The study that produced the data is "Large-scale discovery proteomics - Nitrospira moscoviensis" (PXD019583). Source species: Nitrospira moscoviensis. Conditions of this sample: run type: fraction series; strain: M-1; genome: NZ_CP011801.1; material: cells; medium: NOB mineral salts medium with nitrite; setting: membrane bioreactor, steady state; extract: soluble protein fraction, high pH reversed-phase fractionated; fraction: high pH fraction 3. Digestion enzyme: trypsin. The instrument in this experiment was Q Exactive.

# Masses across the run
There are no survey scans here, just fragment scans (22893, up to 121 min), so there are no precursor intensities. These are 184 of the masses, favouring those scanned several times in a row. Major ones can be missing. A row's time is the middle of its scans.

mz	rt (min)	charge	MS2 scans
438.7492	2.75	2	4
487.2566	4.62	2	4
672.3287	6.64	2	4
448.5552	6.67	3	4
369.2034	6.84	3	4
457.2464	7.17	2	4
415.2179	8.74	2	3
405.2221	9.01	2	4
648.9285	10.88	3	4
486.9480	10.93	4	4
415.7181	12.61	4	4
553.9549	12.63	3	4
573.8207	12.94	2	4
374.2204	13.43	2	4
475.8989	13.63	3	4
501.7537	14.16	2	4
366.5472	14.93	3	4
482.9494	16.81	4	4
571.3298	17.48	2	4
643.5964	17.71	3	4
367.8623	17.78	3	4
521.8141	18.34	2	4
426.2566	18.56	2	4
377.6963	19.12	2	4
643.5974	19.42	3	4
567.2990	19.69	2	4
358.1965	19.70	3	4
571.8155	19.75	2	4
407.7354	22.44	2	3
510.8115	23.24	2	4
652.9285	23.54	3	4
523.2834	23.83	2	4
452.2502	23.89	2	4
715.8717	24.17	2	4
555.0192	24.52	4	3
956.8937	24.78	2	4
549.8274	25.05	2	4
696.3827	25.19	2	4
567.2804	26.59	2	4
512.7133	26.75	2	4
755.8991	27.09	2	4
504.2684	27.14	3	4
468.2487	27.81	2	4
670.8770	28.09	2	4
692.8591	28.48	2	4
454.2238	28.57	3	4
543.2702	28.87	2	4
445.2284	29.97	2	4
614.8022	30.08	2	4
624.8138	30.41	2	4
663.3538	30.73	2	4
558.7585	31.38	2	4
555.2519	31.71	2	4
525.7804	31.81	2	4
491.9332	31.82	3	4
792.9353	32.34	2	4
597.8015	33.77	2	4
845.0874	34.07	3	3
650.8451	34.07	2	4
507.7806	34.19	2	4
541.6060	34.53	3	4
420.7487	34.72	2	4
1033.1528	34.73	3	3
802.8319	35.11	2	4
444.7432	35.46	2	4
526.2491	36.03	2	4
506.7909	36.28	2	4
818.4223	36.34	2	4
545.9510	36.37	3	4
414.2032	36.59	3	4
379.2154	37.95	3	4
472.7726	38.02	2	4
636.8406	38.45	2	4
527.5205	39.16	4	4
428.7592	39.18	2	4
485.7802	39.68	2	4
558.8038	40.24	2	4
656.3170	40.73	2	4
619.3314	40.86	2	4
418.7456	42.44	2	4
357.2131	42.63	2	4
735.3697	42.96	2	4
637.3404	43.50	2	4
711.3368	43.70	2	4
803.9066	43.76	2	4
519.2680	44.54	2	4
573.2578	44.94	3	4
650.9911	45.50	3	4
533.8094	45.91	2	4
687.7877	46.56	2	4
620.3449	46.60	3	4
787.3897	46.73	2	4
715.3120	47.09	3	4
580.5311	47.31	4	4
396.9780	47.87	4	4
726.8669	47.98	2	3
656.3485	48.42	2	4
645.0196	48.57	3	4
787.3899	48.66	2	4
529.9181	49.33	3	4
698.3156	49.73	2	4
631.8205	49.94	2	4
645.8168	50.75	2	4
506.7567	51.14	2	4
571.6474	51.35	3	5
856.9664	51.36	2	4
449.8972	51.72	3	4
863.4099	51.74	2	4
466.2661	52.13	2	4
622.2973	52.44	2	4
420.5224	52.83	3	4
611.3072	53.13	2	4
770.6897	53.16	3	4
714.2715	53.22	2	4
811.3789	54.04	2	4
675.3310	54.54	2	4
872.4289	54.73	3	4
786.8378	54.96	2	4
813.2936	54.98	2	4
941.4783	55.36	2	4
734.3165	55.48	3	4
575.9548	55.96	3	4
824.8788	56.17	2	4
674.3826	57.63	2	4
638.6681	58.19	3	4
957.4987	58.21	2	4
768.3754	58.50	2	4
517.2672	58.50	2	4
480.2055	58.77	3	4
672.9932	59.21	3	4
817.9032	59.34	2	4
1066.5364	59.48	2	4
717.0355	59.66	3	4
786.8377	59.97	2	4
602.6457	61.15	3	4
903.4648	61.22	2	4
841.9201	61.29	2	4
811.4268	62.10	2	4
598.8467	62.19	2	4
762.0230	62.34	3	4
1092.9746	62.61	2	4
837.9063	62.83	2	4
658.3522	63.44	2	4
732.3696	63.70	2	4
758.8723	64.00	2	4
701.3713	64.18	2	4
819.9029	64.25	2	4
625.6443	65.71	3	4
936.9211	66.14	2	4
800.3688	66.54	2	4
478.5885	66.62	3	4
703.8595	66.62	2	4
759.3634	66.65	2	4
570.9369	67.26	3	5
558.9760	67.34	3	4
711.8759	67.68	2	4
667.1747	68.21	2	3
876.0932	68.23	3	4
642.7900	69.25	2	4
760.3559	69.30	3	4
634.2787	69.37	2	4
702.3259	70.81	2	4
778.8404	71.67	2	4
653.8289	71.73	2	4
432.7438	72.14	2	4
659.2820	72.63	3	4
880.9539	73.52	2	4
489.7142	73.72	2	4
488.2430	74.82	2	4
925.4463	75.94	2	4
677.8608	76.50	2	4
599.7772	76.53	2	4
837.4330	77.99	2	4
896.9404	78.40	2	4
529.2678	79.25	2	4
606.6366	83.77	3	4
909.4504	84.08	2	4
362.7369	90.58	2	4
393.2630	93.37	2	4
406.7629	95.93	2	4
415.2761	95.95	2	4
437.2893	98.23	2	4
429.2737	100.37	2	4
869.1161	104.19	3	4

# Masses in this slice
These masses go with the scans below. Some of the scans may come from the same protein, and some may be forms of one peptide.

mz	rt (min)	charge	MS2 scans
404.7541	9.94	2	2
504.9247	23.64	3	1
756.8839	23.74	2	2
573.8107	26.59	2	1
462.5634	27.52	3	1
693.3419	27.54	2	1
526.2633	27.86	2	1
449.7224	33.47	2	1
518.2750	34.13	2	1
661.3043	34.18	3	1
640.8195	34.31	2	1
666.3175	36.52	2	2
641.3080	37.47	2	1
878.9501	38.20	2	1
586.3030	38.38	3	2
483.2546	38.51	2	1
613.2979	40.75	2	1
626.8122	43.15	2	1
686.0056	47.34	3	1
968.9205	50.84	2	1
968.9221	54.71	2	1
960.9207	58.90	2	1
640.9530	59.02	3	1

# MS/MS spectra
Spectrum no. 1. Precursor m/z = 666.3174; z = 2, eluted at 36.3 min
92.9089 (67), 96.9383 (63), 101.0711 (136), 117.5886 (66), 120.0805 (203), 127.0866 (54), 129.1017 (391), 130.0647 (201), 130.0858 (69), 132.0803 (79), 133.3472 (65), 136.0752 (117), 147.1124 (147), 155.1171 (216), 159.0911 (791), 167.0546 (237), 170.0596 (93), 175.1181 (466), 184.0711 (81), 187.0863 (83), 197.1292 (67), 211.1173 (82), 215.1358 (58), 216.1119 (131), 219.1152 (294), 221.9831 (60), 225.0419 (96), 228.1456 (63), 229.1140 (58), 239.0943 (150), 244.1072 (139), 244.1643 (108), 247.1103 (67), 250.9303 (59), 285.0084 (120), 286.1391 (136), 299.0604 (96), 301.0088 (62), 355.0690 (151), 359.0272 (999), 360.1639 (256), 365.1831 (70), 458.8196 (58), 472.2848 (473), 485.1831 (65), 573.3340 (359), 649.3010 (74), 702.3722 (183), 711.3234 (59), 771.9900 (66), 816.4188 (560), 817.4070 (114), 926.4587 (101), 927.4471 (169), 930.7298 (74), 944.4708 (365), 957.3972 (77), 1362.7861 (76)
What each peak is: immonium W (159.0911), y7 (816.4188), y4 (472.2848), y1 (175.1181), y8 (944.4708), y5 (573.3340), y6 (702.3722), y8-NH3 (927.4471), immonium Q (101.0711), y8-H2O (926.4587), b3-H2O (184.0711), b9 (957.3972)
Likeliest peptide: GSGWQNETPTVR
Conf.: 0.99

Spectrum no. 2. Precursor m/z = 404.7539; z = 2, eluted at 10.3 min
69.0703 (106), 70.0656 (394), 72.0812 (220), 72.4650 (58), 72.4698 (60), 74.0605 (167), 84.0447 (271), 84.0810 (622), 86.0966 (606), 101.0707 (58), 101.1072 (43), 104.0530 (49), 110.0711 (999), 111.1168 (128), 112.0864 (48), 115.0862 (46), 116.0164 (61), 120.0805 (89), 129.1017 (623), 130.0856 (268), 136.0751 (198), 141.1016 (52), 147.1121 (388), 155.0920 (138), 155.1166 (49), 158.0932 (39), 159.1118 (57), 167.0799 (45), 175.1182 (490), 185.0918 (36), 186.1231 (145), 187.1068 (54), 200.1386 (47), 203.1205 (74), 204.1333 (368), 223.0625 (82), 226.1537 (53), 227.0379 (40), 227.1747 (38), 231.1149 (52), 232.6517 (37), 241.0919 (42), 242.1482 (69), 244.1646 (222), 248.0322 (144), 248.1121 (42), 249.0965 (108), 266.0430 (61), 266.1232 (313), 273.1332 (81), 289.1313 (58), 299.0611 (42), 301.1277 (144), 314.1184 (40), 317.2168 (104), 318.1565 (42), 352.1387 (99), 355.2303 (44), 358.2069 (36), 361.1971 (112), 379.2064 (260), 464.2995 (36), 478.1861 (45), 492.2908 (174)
What each peak is: immonium H (110.0711), y1-H2O (129.1017), immonium K-NH3 (84.0810), immonium L/I (86.0966), y1 (147.1121), y2 (204.1333), b2 (266.1232), immonium Q-NH3 (84.0447), y1-NH3 (130.0856), b3 (379.2064), b4 (492.2908), y2-H2O (186.1231), b3-H2O (361.1971), b2-NH3 (249.0965), y3 (317.2168), immonium Q (101.0707), y2-NH3 (187.1068), internal QII (355.2303), immonium K (101.1072), b2-H2O (248.1121)
Likeliest peptide: HQIIIGK
Conf.: 0.99

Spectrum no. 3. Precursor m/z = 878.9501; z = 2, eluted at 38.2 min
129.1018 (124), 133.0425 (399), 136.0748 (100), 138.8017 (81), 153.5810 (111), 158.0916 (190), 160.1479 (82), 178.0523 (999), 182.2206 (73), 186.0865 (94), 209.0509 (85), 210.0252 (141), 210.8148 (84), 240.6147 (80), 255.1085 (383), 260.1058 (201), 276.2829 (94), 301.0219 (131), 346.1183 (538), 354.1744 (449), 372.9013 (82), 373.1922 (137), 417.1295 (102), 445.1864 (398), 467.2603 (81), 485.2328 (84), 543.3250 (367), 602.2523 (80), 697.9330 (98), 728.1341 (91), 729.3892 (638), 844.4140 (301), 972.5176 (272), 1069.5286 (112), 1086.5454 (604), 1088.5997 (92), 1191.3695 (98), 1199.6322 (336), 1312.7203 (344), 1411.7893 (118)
What each peak is: y7 (729.3892), y10 (1086.5454), b3 (346.1183), immonium C(cam) (133.0425), b4 (445.1864), y5 (543.3250), y12 (1312.7203), y11 (1199.6322), y8 (844.4140), y9 (972.5176), internal C[+57.0215]V (260.1058), a2 (158.0916), internal C[+57.0215]VL (373.1922), y13 (1411.7893), y10-NH3 (1069.5286), b2 (186.0865)
Likeliest peptide: NAC[+57.0215]VLINKDGEPIGTR
Conf.: 0.99

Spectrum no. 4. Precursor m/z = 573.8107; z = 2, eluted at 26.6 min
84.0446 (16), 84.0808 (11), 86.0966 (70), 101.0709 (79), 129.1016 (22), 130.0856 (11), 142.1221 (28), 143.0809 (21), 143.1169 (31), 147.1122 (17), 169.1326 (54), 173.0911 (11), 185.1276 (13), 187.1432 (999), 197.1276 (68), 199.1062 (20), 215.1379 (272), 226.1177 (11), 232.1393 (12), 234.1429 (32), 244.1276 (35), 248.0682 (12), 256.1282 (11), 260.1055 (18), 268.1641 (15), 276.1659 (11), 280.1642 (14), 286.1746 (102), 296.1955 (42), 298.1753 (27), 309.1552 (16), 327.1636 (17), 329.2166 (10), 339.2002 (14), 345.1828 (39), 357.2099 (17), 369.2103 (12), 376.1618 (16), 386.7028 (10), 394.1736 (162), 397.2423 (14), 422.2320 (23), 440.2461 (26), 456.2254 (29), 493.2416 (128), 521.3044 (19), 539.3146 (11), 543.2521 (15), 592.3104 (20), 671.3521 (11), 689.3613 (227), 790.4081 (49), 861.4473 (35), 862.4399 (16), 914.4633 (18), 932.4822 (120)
What each peak is: a2 (187.1432), b2 (215.1379), y6 (689.3613), y3 (394.1736), y4 (493.2416), y9 (932.4822), b3 (286.1746), immonium L/I (86.0966), b2-H2O (197.1276), y7 (790.4081), internal PVV (296.1955), y6++ (345.1828), y8 (861.4473), internal AAT (244.1276), y2 (234.1429), internal PVVC[+57.0215] (456.2254), internal TPV (298.1753), b5-H2O (440.2461), y1-H2O (129.1016), internal AA (143.0809), y5 (592.3104), internal TP (199.1062), y9-H2O (914.4633), internal VC[+57.0215] (260.1055), b4 (357.2099), y1 (147.1122), y3-H2O (376.1618), b3-H2O (268.1641), internal TPVV (397.2423), b4-H2O (339.2002), internal TPV-H2O (280.1642), internal IA (185.1276), internal ATPV (369.2103), internal C[+57.0215]S (248.0682), y1-NH3 (130.0856), internal AAT-H2O (226.1177), internal AT (173.0911), y6-H2O (671.3521), immonium K-NH3 (84.0808), y7-H2O++ (386.7028), a4 (329.2166)
Likeliest peptide: TIAATPVVC[+57.0215]SK
Conf.: 0.99

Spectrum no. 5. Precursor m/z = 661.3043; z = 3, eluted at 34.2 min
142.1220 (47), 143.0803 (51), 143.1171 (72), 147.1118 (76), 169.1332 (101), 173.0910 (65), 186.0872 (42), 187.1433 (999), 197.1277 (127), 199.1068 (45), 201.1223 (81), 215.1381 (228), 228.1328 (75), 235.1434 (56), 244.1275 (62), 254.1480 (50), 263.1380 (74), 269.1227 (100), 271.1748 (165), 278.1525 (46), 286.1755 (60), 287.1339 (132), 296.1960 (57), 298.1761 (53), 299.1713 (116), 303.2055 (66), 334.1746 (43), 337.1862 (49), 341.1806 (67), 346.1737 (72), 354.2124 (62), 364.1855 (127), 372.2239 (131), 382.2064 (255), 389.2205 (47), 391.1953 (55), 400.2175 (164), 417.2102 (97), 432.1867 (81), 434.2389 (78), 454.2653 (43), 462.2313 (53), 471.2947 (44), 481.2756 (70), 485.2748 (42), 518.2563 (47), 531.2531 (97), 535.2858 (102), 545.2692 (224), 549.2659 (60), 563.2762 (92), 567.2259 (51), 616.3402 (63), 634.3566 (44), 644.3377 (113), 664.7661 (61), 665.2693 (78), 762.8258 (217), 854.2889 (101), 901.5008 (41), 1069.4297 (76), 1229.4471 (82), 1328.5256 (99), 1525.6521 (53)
Compared with scan 4, the neutral mass is about 835.28 Da heavier. Shared peaks include that scan's b2, b3 and y1. Shifted by that mass, divided by the ion's charge: scan 4's y2 to 1069.4297 (y9 here), y3 to 1229.4471 (y10 here), y4 to 1328.5256 (y11 here), y6++ to 762.8258 (y13++ here).
What each peak is: a2 (187.1433), b2 (215.1381), y13++ (762.8258), b2-H2O (197.1277), y11 (1328.5256), y10 (1229.4471), y11++ 13C (665.2693), y1 (147.1118), y9 (1069.4297), internal AATP (341.1806), internal AAT (244.1275), y11++ (664.7661), b3 (286.1755), internal PVV (296.1960), internal TPV (298.1761), y4 (567.2259), y2 (278.1525)
Likeliest peptide: TIAATPVVC[+57.0215]SKGDDC[+57.0215]EMK
Conf.: 0.99

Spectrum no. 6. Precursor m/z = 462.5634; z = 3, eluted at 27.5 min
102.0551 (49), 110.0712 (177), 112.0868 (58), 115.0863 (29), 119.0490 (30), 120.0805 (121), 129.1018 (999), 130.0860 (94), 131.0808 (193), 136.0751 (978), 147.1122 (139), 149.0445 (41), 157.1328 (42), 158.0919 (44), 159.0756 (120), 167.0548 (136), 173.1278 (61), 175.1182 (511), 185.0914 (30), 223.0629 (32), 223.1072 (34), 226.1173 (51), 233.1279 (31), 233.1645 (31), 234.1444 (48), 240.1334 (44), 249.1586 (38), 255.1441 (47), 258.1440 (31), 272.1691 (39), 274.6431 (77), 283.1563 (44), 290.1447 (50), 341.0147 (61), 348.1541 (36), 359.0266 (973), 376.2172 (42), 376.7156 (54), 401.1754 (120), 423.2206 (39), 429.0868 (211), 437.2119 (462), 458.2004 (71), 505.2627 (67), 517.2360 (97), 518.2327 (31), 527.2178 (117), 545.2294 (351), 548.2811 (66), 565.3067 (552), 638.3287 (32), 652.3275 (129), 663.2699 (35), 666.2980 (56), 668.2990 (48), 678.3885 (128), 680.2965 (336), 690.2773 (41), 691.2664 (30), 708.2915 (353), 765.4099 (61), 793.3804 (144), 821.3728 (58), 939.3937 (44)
What each peak is: immonium Y (136.0751), y4 (565.3067), y1 (175.1182), y3 (437.2119), b6 (708.2915), b5 (545.2294), a6 (680.2965), a7 (793.3804), y5 (678.3885), immonium F (120.0805), b3 (401.1754), b5-H2O (527.2178), a5 (517.2360), y4-NH3++ (274.6431), b4 (458.2004), y4-NH3 (548.2811), immonium R-NH3 (112.0868), b7 (821.3728), y2 (290.1447), immonium E (102.0551), y4++ (283.1563), y1-NH3 (158.0919), b6-H2O (690.2773), b6-NH3 (691.2664)
Likeliest peptide: REDGSYIKFDR
Conf.: 0.99

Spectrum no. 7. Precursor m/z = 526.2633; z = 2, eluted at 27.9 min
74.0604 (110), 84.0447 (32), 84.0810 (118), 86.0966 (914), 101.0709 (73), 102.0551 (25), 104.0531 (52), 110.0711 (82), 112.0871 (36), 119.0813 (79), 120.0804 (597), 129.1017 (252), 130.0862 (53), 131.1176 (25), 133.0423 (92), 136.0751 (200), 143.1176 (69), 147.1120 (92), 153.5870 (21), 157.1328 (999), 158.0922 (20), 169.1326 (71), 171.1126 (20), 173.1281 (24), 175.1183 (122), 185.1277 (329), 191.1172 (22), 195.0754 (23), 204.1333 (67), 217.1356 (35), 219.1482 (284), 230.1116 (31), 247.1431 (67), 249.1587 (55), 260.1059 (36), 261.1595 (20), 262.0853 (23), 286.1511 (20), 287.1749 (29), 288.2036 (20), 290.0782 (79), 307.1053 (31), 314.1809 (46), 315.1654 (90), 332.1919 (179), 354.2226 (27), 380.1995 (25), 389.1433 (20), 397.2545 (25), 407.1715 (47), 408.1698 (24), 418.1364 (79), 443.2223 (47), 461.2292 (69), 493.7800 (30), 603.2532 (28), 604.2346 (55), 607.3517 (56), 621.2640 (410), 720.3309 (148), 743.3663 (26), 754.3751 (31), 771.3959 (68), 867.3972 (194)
What each peak is: a2 (157.1328), immonium L/I (86.0966), immonium F (120.0804), y5 (621.2640), b2 (185.1277), internal FV-CO (219.1482), y1-H2O (129.1017), y7 (867.3972), b3 (332.1919), b6 (720.3309), immonium K-NH3 (84.0810), y1 (147.1120), immonium C(cam) (133.0423), y3-NH3 (315.1654), internal C[+57.0215]EQ (418.1364), internal C[+57.0215]E (290.0782), immonium Q (101.0709), y4 (461.2292), y2 (204.1333), internal FV (247.1431), y5-NH3 (604.2346), y1-NH3 (130.0862), y4-H2O (443.2223), internal FVC[+57.0215] (407.1715), b3-H2O (314.1809), internal VC[+57.0215] (260.1059), immonium E-H2O (84.0447), y5-H2O (603.2532), immonium E (102.0551), internal C[+57.0215]E-CO (262.0853), internal IF (261.1595)
Likeliest peptide: AIFVC[+57.0215]EQGK
Conf.: 0.99

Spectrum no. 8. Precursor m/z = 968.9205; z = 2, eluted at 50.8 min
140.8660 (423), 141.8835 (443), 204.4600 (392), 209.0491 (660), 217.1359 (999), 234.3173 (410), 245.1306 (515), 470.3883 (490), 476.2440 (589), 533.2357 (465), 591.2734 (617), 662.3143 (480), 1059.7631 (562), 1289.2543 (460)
What each peak is: a2 (217.1359), y6 (591.2734), y5 (476.2440), b2 (245.1306), y7 (662.3143)
Likeliest peptide: MIQNYTYM[+15.9949]DVADNSGAK
Conf.: 0.85

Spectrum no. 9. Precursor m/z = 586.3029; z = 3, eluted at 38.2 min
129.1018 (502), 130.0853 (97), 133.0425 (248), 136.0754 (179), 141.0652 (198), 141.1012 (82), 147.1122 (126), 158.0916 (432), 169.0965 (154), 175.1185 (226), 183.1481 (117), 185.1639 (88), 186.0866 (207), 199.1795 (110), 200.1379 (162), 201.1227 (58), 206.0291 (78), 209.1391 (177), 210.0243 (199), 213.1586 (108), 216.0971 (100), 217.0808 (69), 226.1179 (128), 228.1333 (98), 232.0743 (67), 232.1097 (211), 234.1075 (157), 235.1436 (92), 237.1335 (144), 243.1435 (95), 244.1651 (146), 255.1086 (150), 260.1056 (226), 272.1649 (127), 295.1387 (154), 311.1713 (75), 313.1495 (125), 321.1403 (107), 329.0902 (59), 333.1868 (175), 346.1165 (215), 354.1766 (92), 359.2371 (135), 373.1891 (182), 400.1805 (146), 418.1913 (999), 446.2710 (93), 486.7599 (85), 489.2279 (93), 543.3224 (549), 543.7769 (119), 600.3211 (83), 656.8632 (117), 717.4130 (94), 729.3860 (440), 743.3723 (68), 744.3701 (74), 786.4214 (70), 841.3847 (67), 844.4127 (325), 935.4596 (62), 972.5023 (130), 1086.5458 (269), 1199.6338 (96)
The same neutral mass as scan 3, at another charge and at about the same time. Shared peaks include that scan's b2, b3, y5, y7, y8, y9, y10 and y11.
What each peak is: y5 (543.3224), y7 (729.3860), a2 (158.0916), y8 (844.4127), y10 (1086.5458), immonium C(cam) (133.0425), y1 (175.1185), b3 (346.1165), b2 (186.0866), internal C[+57.0215]VL (373.1891), y3 (333.1868), y9 (972.5023), y5++ (272.1649), y10++ (543.7769), y12++ (656.8632), y11 (1199.6338), y4 (446.2710), y9++ (486.7599), y11++ (600.3211), b3-NH3 (329.0902)
Likeliest peptide: NAC[+57.0215]VLINKDGEPIGTR
Conf.: 0.99

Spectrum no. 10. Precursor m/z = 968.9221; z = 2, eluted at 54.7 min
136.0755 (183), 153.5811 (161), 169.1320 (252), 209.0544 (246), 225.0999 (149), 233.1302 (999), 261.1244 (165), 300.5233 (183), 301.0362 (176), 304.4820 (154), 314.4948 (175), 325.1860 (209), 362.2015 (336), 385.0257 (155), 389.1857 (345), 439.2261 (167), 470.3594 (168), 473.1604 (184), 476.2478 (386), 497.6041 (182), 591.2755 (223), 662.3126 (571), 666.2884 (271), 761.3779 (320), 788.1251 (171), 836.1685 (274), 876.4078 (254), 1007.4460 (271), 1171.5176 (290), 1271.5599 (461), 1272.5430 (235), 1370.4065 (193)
The same precursor as scan 8, but 4 min later. A modification may sit on another residue here, which would move the fragments between the two sites. Shared peaks include that scan's y5, y6 and y7.
What each peak is: a2 (233.1302), y7 (662.3126), y12 (1271.5599), y5 (476.2478), b3 (389.1857), y4 (362.2015), y8 (761.3779), b5 (666.2884), y10 (1007.4460), y9 (876.4078), y6 (591.2755), b3-CH4SO (325.1860), immonium Y (136.0755), b2 (261.1244)
Likeliest peptide: M[+15.9949]IQNYTYMDVADNSGAK
Conf.: 0.99

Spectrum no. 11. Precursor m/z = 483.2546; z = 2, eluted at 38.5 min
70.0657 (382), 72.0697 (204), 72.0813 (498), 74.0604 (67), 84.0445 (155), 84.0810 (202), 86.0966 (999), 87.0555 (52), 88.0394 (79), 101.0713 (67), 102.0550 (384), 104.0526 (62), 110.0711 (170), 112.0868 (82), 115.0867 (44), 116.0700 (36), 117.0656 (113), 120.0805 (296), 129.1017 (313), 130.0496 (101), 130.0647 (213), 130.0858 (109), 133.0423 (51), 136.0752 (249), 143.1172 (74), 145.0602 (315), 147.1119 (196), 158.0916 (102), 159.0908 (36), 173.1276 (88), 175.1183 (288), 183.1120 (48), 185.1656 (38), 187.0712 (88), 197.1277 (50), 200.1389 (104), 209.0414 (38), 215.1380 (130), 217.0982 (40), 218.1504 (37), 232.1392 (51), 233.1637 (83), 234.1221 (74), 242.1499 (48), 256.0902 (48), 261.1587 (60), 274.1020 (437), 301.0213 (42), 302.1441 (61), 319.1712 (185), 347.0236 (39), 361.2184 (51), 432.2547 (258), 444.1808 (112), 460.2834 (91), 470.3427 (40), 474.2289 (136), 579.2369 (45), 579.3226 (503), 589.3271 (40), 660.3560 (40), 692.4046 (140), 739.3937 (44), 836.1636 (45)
What each peak is: immonium L/I (86.0966), y5 (579.3226), b3 (274.1020), immonium E (102.0550), b2 (145.0602), immonium F (120.0805), y1 (175.1183), y4 (432.2547), y3 (319.1712), immonium E-H2O (84.0445), y6 (692.4046), a2 (117.0656), y1-NH3 (158.0916), internal GE (187.0712), internal IF-CO (233.1637), immonium R-NH3 (112.0868), y3-NH3 (302.1441), internal IF (261.1587), y2 (232.1392), b3-H2O (256.0902)
Likeliest peptide: SGEIFLSGR
Conf.: 0.99
Probable second peptide in the scan: RDGDWC[+57.0215]AEVVSR [z=3] - y3 (361.2184), b4 (444.1808), y4 (460.2834), y5 (589.3271)

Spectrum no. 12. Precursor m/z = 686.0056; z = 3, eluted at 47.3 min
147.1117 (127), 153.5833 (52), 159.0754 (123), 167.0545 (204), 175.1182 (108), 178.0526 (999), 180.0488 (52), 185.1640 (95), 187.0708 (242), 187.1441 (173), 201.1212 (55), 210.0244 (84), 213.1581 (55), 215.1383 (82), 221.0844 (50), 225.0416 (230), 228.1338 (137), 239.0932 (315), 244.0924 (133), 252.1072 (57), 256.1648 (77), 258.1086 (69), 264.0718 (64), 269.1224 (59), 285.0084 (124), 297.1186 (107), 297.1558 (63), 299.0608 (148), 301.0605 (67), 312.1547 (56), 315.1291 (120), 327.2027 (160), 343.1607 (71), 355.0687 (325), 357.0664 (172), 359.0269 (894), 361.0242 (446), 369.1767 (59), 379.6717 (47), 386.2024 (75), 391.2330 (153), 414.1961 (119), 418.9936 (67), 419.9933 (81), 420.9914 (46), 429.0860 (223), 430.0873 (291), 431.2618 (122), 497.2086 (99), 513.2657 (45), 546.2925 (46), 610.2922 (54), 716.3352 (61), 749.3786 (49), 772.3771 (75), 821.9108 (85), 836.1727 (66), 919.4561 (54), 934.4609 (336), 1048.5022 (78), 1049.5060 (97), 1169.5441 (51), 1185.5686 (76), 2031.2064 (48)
What each peak is: y8 (934.4609), b2 (187.0708), y1 (147.1117), a2 (159.0754), y4 (431.2618), b4 (315.1291), b5 (414.1961), b4-H2O (297.1186), y9 13C (1049.5060), y15++ (821.9108), y9 (1048.5022), y10 (1185.5686), a5 (386.2024), y14++ (772.3771), b3 (258.1086), y5 (546.2925), b6 (513.2657)
Likeliest peptide: ADAGVVISASHNPYQDNGIK
Conf.: 0.99

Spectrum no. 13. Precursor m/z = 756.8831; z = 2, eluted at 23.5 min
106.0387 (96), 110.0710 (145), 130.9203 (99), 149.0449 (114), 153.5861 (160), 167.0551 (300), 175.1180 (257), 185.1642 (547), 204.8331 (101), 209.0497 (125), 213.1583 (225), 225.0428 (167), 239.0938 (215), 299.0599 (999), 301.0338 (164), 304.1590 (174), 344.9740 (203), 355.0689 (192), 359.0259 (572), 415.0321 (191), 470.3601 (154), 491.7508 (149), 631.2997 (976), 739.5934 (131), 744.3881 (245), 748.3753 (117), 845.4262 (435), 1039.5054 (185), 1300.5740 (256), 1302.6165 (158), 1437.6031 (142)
What each peak is: y5 (631.2997), a2 (185.1642), y7 (845.4262), y1 (175.1180), y6 (744.3881), b2 (213.1583), y9 (1039.5054), y2 (304.1590), y8++ (491.7508), immonium H (110.0710), precursor-NH3++ (748.3753)
Likeliest peptide: LVSSSGHTIPTEER
Conf.: 0.99

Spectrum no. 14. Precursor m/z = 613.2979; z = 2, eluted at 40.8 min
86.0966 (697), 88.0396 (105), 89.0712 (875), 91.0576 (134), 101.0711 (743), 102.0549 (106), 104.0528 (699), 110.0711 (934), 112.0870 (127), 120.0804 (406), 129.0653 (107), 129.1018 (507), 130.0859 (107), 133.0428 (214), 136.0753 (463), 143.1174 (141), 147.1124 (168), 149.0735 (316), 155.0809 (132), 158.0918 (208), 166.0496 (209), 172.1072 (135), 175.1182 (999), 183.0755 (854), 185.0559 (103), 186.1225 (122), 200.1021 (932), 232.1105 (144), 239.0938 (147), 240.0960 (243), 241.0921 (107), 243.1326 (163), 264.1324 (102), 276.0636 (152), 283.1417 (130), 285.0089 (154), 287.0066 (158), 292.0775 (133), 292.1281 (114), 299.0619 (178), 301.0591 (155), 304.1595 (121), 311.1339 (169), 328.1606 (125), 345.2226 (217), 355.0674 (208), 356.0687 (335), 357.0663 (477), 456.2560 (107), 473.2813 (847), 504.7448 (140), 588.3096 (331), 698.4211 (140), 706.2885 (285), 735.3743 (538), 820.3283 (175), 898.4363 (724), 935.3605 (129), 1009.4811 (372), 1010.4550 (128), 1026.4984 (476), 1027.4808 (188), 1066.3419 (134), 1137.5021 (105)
What each peak is: y1 (175.1182), b2 (200.1021), b2-NH3 (183.0755), y4 (473.2813), immonium Q (101.0711), y7 (898.4363), immonium L/I (86.0966), y6 (735.3743), y8 (1026.4984), immonium Y (136.0753), immonium F (120.0804), y5 (588.3096), y3 (345.2226), y1-NH3 (158.0918), b3-NH3 (311.1339), y8-H2O++ (504.7448), a2 (172.1072), immonium R-NH3 (112.0870), b3 (328.1606), internal QY (292.1281), y4-NH3 (456.2560), immonium D (88.0396), internal QY-CO (264.1324)
Likeliest peptide: AQQYFDQGLR
Conf.: 0.99

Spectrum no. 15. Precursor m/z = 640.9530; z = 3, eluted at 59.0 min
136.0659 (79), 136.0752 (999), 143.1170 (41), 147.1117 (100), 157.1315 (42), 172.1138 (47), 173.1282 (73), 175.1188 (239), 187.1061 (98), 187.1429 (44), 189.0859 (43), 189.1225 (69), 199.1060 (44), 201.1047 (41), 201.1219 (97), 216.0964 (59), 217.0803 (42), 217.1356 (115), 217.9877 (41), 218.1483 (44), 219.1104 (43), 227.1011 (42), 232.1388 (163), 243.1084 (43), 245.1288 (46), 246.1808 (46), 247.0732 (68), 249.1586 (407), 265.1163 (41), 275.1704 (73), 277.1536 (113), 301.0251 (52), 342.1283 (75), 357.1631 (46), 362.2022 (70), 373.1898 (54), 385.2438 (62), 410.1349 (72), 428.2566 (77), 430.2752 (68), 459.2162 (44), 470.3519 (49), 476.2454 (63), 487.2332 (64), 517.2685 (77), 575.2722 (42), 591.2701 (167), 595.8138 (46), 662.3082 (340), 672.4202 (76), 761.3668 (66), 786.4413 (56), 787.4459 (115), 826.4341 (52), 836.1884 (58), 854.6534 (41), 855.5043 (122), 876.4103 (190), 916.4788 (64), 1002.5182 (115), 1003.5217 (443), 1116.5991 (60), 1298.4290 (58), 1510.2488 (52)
Relative to scan 8, this peptide measures about 15.99 Da lighter. The peaks in common include that scan's b2, y5, y6 and y7.
What each peak is: immonium Y (136.0752), y7 (662.3082), y9 (876.4103), y6 (591.2701), a2 (217.1356), y1 (147.1117), y2-NH3 (201.1219), y3 (275.1704), internal YMD (410.1349), y4 (362.2022), y8 (761.3668), b4 (487.2332), y5 (476.2454), internal SGA (216.0964), b3 (373.1898), b2 (245.1288), y2 (218.1483), y5-NH3 (459.2162)
Likeliest peptide: MIQNYTYMDVADNSGAK
Conf.: 0.99

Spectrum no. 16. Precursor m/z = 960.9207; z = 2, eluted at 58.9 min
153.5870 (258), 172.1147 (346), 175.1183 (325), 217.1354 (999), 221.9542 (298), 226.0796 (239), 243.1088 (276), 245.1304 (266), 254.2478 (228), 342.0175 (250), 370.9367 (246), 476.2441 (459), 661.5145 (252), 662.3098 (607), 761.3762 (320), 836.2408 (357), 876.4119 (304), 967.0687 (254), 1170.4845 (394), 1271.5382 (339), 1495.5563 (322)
Same neutral mass as scan 15, at another charge and at about the same time. The peaks in common include that scan's b2, y5, y7, y8 and y9.
What each peak is: a2 (217.1354), y7 (662.3098), y5 (476.2441), y12 (1271.5382), y8 (761.3762), y9 (876.4119), internal QN (243.1088), b2 (245.1304)
Likeliest peptide: MIQNYTYMDVADNSGAK
Conf.: 0.90

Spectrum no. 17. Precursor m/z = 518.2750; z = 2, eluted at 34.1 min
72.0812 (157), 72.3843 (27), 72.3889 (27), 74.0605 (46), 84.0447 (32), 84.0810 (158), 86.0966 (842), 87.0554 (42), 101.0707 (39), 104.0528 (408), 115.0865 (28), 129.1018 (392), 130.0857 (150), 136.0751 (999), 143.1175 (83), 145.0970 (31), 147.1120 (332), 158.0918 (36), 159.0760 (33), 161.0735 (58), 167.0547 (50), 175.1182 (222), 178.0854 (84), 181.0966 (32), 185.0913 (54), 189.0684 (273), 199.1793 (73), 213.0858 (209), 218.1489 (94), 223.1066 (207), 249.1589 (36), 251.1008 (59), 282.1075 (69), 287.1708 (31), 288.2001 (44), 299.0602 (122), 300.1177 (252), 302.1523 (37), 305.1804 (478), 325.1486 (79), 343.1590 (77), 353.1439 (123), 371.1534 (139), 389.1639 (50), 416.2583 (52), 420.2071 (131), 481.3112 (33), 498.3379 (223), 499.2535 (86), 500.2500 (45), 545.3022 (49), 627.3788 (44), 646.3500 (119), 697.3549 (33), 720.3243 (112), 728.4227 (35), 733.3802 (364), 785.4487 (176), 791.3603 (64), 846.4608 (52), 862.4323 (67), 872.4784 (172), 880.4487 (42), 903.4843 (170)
What each peak is: immonium Y (136.0751), immonium L/I (86.0966), y4 (498.3379), y1 (175.1182), a2 (223.1066), y7 (785.4487), y8 (872.4784), b2 (251.1008), immonium T (74.0605), y2 (288.2001), y5 (627.3788), y1-NH3 (158.0918), y6 (728.4227), y4-NH3 (481.3112), immonium E-H2O (84.0447)
Likeliest peptide: YSGTEPLLR
Conf.: 0.99

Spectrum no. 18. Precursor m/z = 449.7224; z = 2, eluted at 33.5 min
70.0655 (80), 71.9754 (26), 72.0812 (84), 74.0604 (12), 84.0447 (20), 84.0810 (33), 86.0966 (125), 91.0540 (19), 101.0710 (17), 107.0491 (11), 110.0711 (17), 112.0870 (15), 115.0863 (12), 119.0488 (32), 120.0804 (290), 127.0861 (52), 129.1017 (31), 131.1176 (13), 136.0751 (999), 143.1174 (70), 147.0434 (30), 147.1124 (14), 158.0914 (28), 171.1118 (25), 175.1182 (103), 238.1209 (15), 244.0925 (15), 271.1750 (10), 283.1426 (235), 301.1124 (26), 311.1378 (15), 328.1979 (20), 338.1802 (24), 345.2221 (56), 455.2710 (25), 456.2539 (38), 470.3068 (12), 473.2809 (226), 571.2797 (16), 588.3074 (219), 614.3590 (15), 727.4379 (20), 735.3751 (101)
Against scan 14, the neutral mass is about 327.15 Da lighter. Recurring here: that scan's y1, y3, y4, y5 and y6.
What each peak is: immonium Y (136.0751), immonium F (120.0804), a2 (283.1426), y4 (473.2809), y5 (588.3074), immonium L/I (86.0966), y1 (175.1182), y6 (735.3751), internal GL-CO (143.1174), y3 (345.2221), y4-NH3 (456.2539), y1-NH3 (158.0914), internal DQG (301.1124), y4-H2O (455.2710), internal GL (171.1118), y3-NH3 (328.1979), immonium Q-NH3 (84.0447), immonium Q (101.0710), y5-NH3 (571.2797), b2 (311.1378), immonium R-NH3 (112.0870), internal DQ (244.0925), y2-NH3 (271.1750)
Likeliest peptide: YFDQGLR
Conf.: 0.99

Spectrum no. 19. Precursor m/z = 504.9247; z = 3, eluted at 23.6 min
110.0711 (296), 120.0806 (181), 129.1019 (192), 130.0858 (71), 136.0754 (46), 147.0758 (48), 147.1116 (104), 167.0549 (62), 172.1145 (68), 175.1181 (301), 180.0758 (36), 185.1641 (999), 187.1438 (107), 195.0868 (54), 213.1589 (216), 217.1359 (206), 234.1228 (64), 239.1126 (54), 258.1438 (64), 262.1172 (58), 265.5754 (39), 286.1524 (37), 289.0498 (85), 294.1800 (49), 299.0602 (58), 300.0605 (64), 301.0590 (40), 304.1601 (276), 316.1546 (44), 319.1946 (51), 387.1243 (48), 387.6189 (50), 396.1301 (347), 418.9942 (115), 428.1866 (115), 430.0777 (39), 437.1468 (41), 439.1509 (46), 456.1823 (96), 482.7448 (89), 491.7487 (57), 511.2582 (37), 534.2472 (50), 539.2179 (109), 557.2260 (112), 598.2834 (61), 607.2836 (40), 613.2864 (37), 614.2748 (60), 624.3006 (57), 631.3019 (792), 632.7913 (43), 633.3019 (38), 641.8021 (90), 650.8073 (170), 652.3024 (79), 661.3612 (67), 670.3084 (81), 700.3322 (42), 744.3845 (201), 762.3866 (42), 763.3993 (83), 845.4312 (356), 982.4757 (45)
Same neutral mass as scan 13, in a different charge state and at about the same time. The peaks in common include that scan's b2, y1, y2, y5, y6, y7 and y8++.
What each peak is: a2 (185.1641), y5 (631.3019), y7 (845.4312), y1 (175.1181), immonium H (110.0711), y2 (304.1601), b2 (213.1589), y6 (744.3845), y12++ (650.8073), y12-H2O++ (641.8021), y8-H2O++ (482.7448), y11-H2O++ (598.2834), y5-NH3 (614.2748), y8++ (491.7487), internal GH (195.0868), internal HT (239.1126), y4 (534.2472), y5++ (316.1546), y9-H2O++ (511.2582), y5-H2O (613.2864), y2-H2O (286.1524)
Likeliest peptide: LVSSSGHTIPTEER
Conf.: 0.99

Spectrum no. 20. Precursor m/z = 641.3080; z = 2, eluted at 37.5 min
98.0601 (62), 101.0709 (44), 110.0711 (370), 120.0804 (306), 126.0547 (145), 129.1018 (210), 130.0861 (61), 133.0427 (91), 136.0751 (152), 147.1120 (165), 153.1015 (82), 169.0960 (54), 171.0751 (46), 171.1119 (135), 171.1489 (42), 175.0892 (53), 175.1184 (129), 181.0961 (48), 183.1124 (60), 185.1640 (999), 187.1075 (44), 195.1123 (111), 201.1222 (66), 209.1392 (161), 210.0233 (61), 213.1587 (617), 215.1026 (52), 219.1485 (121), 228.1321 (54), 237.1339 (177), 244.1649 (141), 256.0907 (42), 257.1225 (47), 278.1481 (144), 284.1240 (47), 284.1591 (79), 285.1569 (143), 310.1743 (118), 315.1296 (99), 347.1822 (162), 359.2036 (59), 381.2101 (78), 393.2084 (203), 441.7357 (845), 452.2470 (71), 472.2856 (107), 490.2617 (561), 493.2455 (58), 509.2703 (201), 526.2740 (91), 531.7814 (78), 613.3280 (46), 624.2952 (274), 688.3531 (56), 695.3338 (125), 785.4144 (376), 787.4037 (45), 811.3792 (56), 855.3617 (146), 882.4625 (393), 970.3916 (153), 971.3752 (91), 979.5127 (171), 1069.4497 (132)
What each peak is: a2 (185.1640), b2 (213.1587), y6 (624.2952), y1-H2O (129.1018), y5 (509.2703), y1 (147.1120), y9 (970.3916), immonium Y (136.0751), y8 (855.3617), y10 (1069.4497), y7 (695.3338), y2 (310.1743), internal AN[+0.9840]GA (315.1296), immonium C(cam) (133.0427), y3 (381.2101), y4 (452.2470), y1-NH3 (130.0861)
Likeliest peptide: LVVDC[+57.0215]AN[+0.9840]GAAYK
Conf.: 0.99

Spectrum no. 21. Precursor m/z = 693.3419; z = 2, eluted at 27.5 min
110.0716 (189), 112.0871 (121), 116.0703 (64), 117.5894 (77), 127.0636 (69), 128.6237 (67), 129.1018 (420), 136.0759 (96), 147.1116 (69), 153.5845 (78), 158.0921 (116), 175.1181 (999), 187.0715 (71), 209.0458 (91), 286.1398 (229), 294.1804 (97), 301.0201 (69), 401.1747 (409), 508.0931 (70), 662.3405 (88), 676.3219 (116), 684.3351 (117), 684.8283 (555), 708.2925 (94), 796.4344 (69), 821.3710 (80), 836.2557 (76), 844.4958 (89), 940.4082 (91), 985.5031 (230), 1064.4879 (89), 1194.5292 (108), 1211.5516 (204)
Same neutral mass as scan 6, at another charge and at about the same time. Shared peaks include that scan's b3, b6, b7 and y1.
What each peak is: y1 (175.1181), precursor-NH3++ (684.8283), b3 (401.1747), y8 (985.5031), b10 (1211.5516), immonium R-NH3 (112.0871), precursor-H2O++ (684.3351), y1-NH3 (158.0921), b10-NH3 (1194.5292), immonium Y (136.0759), b6 (708.2925), b7 (821.3710)
Likeliest peptide: REDGSYIKFDR
Conf.: 0.90

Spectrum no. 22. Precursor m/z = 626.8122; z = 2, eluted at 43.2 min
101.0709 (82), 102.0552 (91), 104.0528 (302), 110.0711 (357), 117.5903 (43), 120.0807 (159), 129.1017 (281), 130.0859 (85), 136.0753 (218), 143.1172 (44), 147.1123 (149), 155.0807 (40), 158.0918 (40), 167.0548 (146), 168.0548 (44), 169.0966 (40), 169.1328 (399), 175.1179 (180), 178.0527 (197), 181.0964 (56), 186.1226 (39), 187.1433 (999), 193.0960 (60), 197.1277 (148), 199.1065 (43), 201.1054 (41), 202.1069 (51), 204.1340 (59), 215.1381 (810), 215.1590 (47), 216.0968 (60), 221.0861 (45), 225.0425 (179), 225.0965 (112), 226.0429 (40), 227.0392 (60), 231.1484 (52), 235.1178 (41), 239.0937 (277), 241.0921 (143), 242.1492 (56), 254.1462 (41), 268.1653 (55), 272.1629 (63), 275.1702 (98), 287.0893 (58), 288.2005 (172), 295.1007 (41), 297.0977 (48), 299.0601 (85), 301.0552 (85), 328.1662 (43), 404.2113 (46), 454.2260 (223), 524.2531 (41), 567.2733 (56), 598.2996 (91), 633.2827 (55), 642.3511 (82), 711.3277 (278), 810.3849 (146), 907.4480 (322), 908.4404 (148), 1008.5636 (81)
What each peak is: a2 (187.1433), b2 (215.1381), y9 (907.4480), immonium M (104.0528), y1-H2O (129.1017), y7 (711.3277), y9++ (454.2260), immonium Y (136.0753), y1 (147.1123), b2-H2O (197.1277), y3 (275.1702), immonium E (102.0552), y1-NH3 (130.0859), y2 (204.1340), y5 (567.2733), internal PVGSYE (633.2827), y4 (404.2113), b3-H2O (328.1662), y2-H2O (186.1226)
Likeliest peptide: TLMPVGSYEAGK
Conf.: 0.99

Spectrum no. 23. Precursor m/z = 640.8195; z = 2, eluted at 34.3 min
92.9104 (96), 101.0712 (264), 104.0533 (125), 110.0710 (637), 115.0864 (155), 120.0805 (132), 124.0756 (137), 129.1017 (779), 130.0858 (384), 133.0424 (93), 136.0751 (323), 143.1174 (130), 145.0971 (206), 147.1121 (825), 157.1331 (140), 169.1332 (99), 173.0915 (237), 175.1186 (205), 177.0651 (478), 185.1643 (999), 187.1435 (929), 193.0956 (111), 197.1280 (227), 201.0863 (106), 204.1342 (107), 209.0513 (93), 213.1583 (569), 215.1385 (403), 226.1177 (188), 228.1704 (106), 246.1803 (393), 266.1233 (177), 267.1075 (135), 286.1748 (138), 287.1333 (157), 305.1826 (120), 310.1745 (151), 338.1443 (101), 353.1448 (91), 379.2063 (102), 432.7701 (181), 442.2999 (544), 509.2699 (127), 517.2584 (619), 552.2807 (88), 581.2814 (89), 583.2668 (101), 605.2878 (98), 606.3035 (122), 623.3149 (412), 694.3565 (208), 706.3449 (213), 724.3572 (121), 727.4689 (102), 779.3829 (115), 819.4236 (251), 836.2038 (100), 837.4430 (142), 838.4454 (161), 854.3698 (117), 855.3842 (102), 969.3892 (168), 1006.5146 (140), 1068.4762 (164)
Against scan 20, the neutral mass is about 0.98 Da lighter. Recurring here: that scan's b2, y1, y2 and y5. Moved by the same mass: that scan's y6 to 623.3149, y7 to 694.3565, y8 to 854.3698, y10 to 1068.4762.
What each peak is: a2 (185.1643), y1 (147.1121), y1-H2O (129.1017), b2 (213.1583), y6 (623.3149), y1-NH3 (130.0858), immonium Y (136.0751), y7 (694.3565), y10 (1068.4762), y2 (310.1745), y5 (509.2699), y8 (854.3698), immonium C(cam) (133.0424)
Likeliest peptide: LVVDC[+57.0215]ANGAAYK
Conf.: 0.99
Probable second peptide in the scan: TIAEHATIPVVK [z=2] - b2 (215.1385), y2 (246.1803), b3 (286.1748), y4 (442.2999), b7 (724.3572), y7 (727.4689), b8 (837.4430)

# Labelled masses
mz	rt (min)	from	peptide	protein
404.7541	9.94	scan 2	HQIIIGK	glmM
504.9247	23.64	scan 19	LVSSSGHTIPTEER	potA
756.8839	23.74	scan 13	LVSSSGHTIPTEER	potA
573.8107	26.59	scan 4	TIAATPVVC[+57.0215]SK	Lipoprotein (A0A0K2GGW7)
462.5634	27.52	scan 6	REDGSYIKFDR	rplN
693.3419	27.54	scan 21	REDGSYIKFDR	rplN
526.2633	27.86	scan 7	AIFVC[+57.0215]EQGK	glmM
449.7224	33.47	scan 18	YFDQGLR	Tetratricopeptide repeat protein (A0A0K2G6J2)
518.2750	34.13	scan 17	YSGTEPLLR	glmM
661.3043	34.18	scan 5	TIAATPVVC[+57.0215]SKGDDC[+57.0215]EMK	Lipoprotein (A0A0K2GGW7)
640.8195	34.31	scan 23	LVVDC[+57.0215]ANGAAYK	glmM
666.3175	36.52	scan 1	GSGWQNETPTVR	Sulfatase-modifying factor enzyme-like domain-containing protein (A0A0K2GIZ1)
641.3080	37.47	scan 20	LVVDC[+57.0215]AN[+0.9840]GAAYK	glmM
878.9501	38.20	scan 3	NAC[+57.0215]VLINKDGEPIGTR	rplN
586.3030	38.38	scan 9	NAC[+57.0215]VLINKDGEPIGTR	rplN
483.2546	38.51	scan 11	SGEIFLSGR	potA
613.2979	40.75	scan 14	AQQYFDQGLR	Tetratricopeptide repeat protein (A0A0K2G6J2)
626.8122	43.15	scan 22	TLMPVGSYEAGK	Sulfatase-modifying factor enzyme-like domain-containing protein (A0A0K2GIZ1)
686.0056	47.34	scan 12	ADAGVVISASHNPYQDNGIK	glmM
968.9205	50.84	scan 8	MIQNYTYM[+15.9949]DVADNSGAK	rplN
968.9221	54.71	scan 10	M[+15.9949]IQNYTYMDVADNSGAK	rplN
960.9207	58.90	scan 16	MIQNYTYMDVADNSGAK	rplN
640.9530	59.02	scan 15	MIQNYTYMDVADNSGAK	rplN

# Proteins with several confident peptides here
- Scans 1 and 22: 2 peptides of Sulfatase-modifying factor enzyme-like domain-containing protein (NITMOv2_4526, A0A0K2GIZ1). These scans cover residues 180-191 and 237-248 of its 275 residues.
- Scans 2, 7, 12, 17, 20 and 23: 5 peptides of Phosphoglucosamine mutase (glmM, A0A0K2GC66). These scans cover residues 50-56, 100-119, 187-198, 257-265 and 422-430 of its 457 residues.
- Scans 3, 6, 8, 9, 10, 15, 16 and 21: 3 peptides of Large ribosomal subunit protein uL14 (rplN, A0A0K2G9V3). These scans cover residues 1-17 and 71-97 of its 122 residues.
- Scans 4 and 5: 2 peptides of Lipoprotein (NITMOv2_3791, A0A0K2GGW7). These scans cover residues 28-45 of its 140 residues.
- Scans 11, 13 and 19: 2 peptides of Spermidine/putrescine import ATP-binding protein PotA (potA, A0A0K2G9S3). These scans cover residues 84-106 of its 374 residues.
- Scans 14 and 18: 2 peptides of Tetratricopeptide repeat protein (NITMOv2_0020, A0A0K2G6J2). These scans cover residues 64-73 of its 558 residues.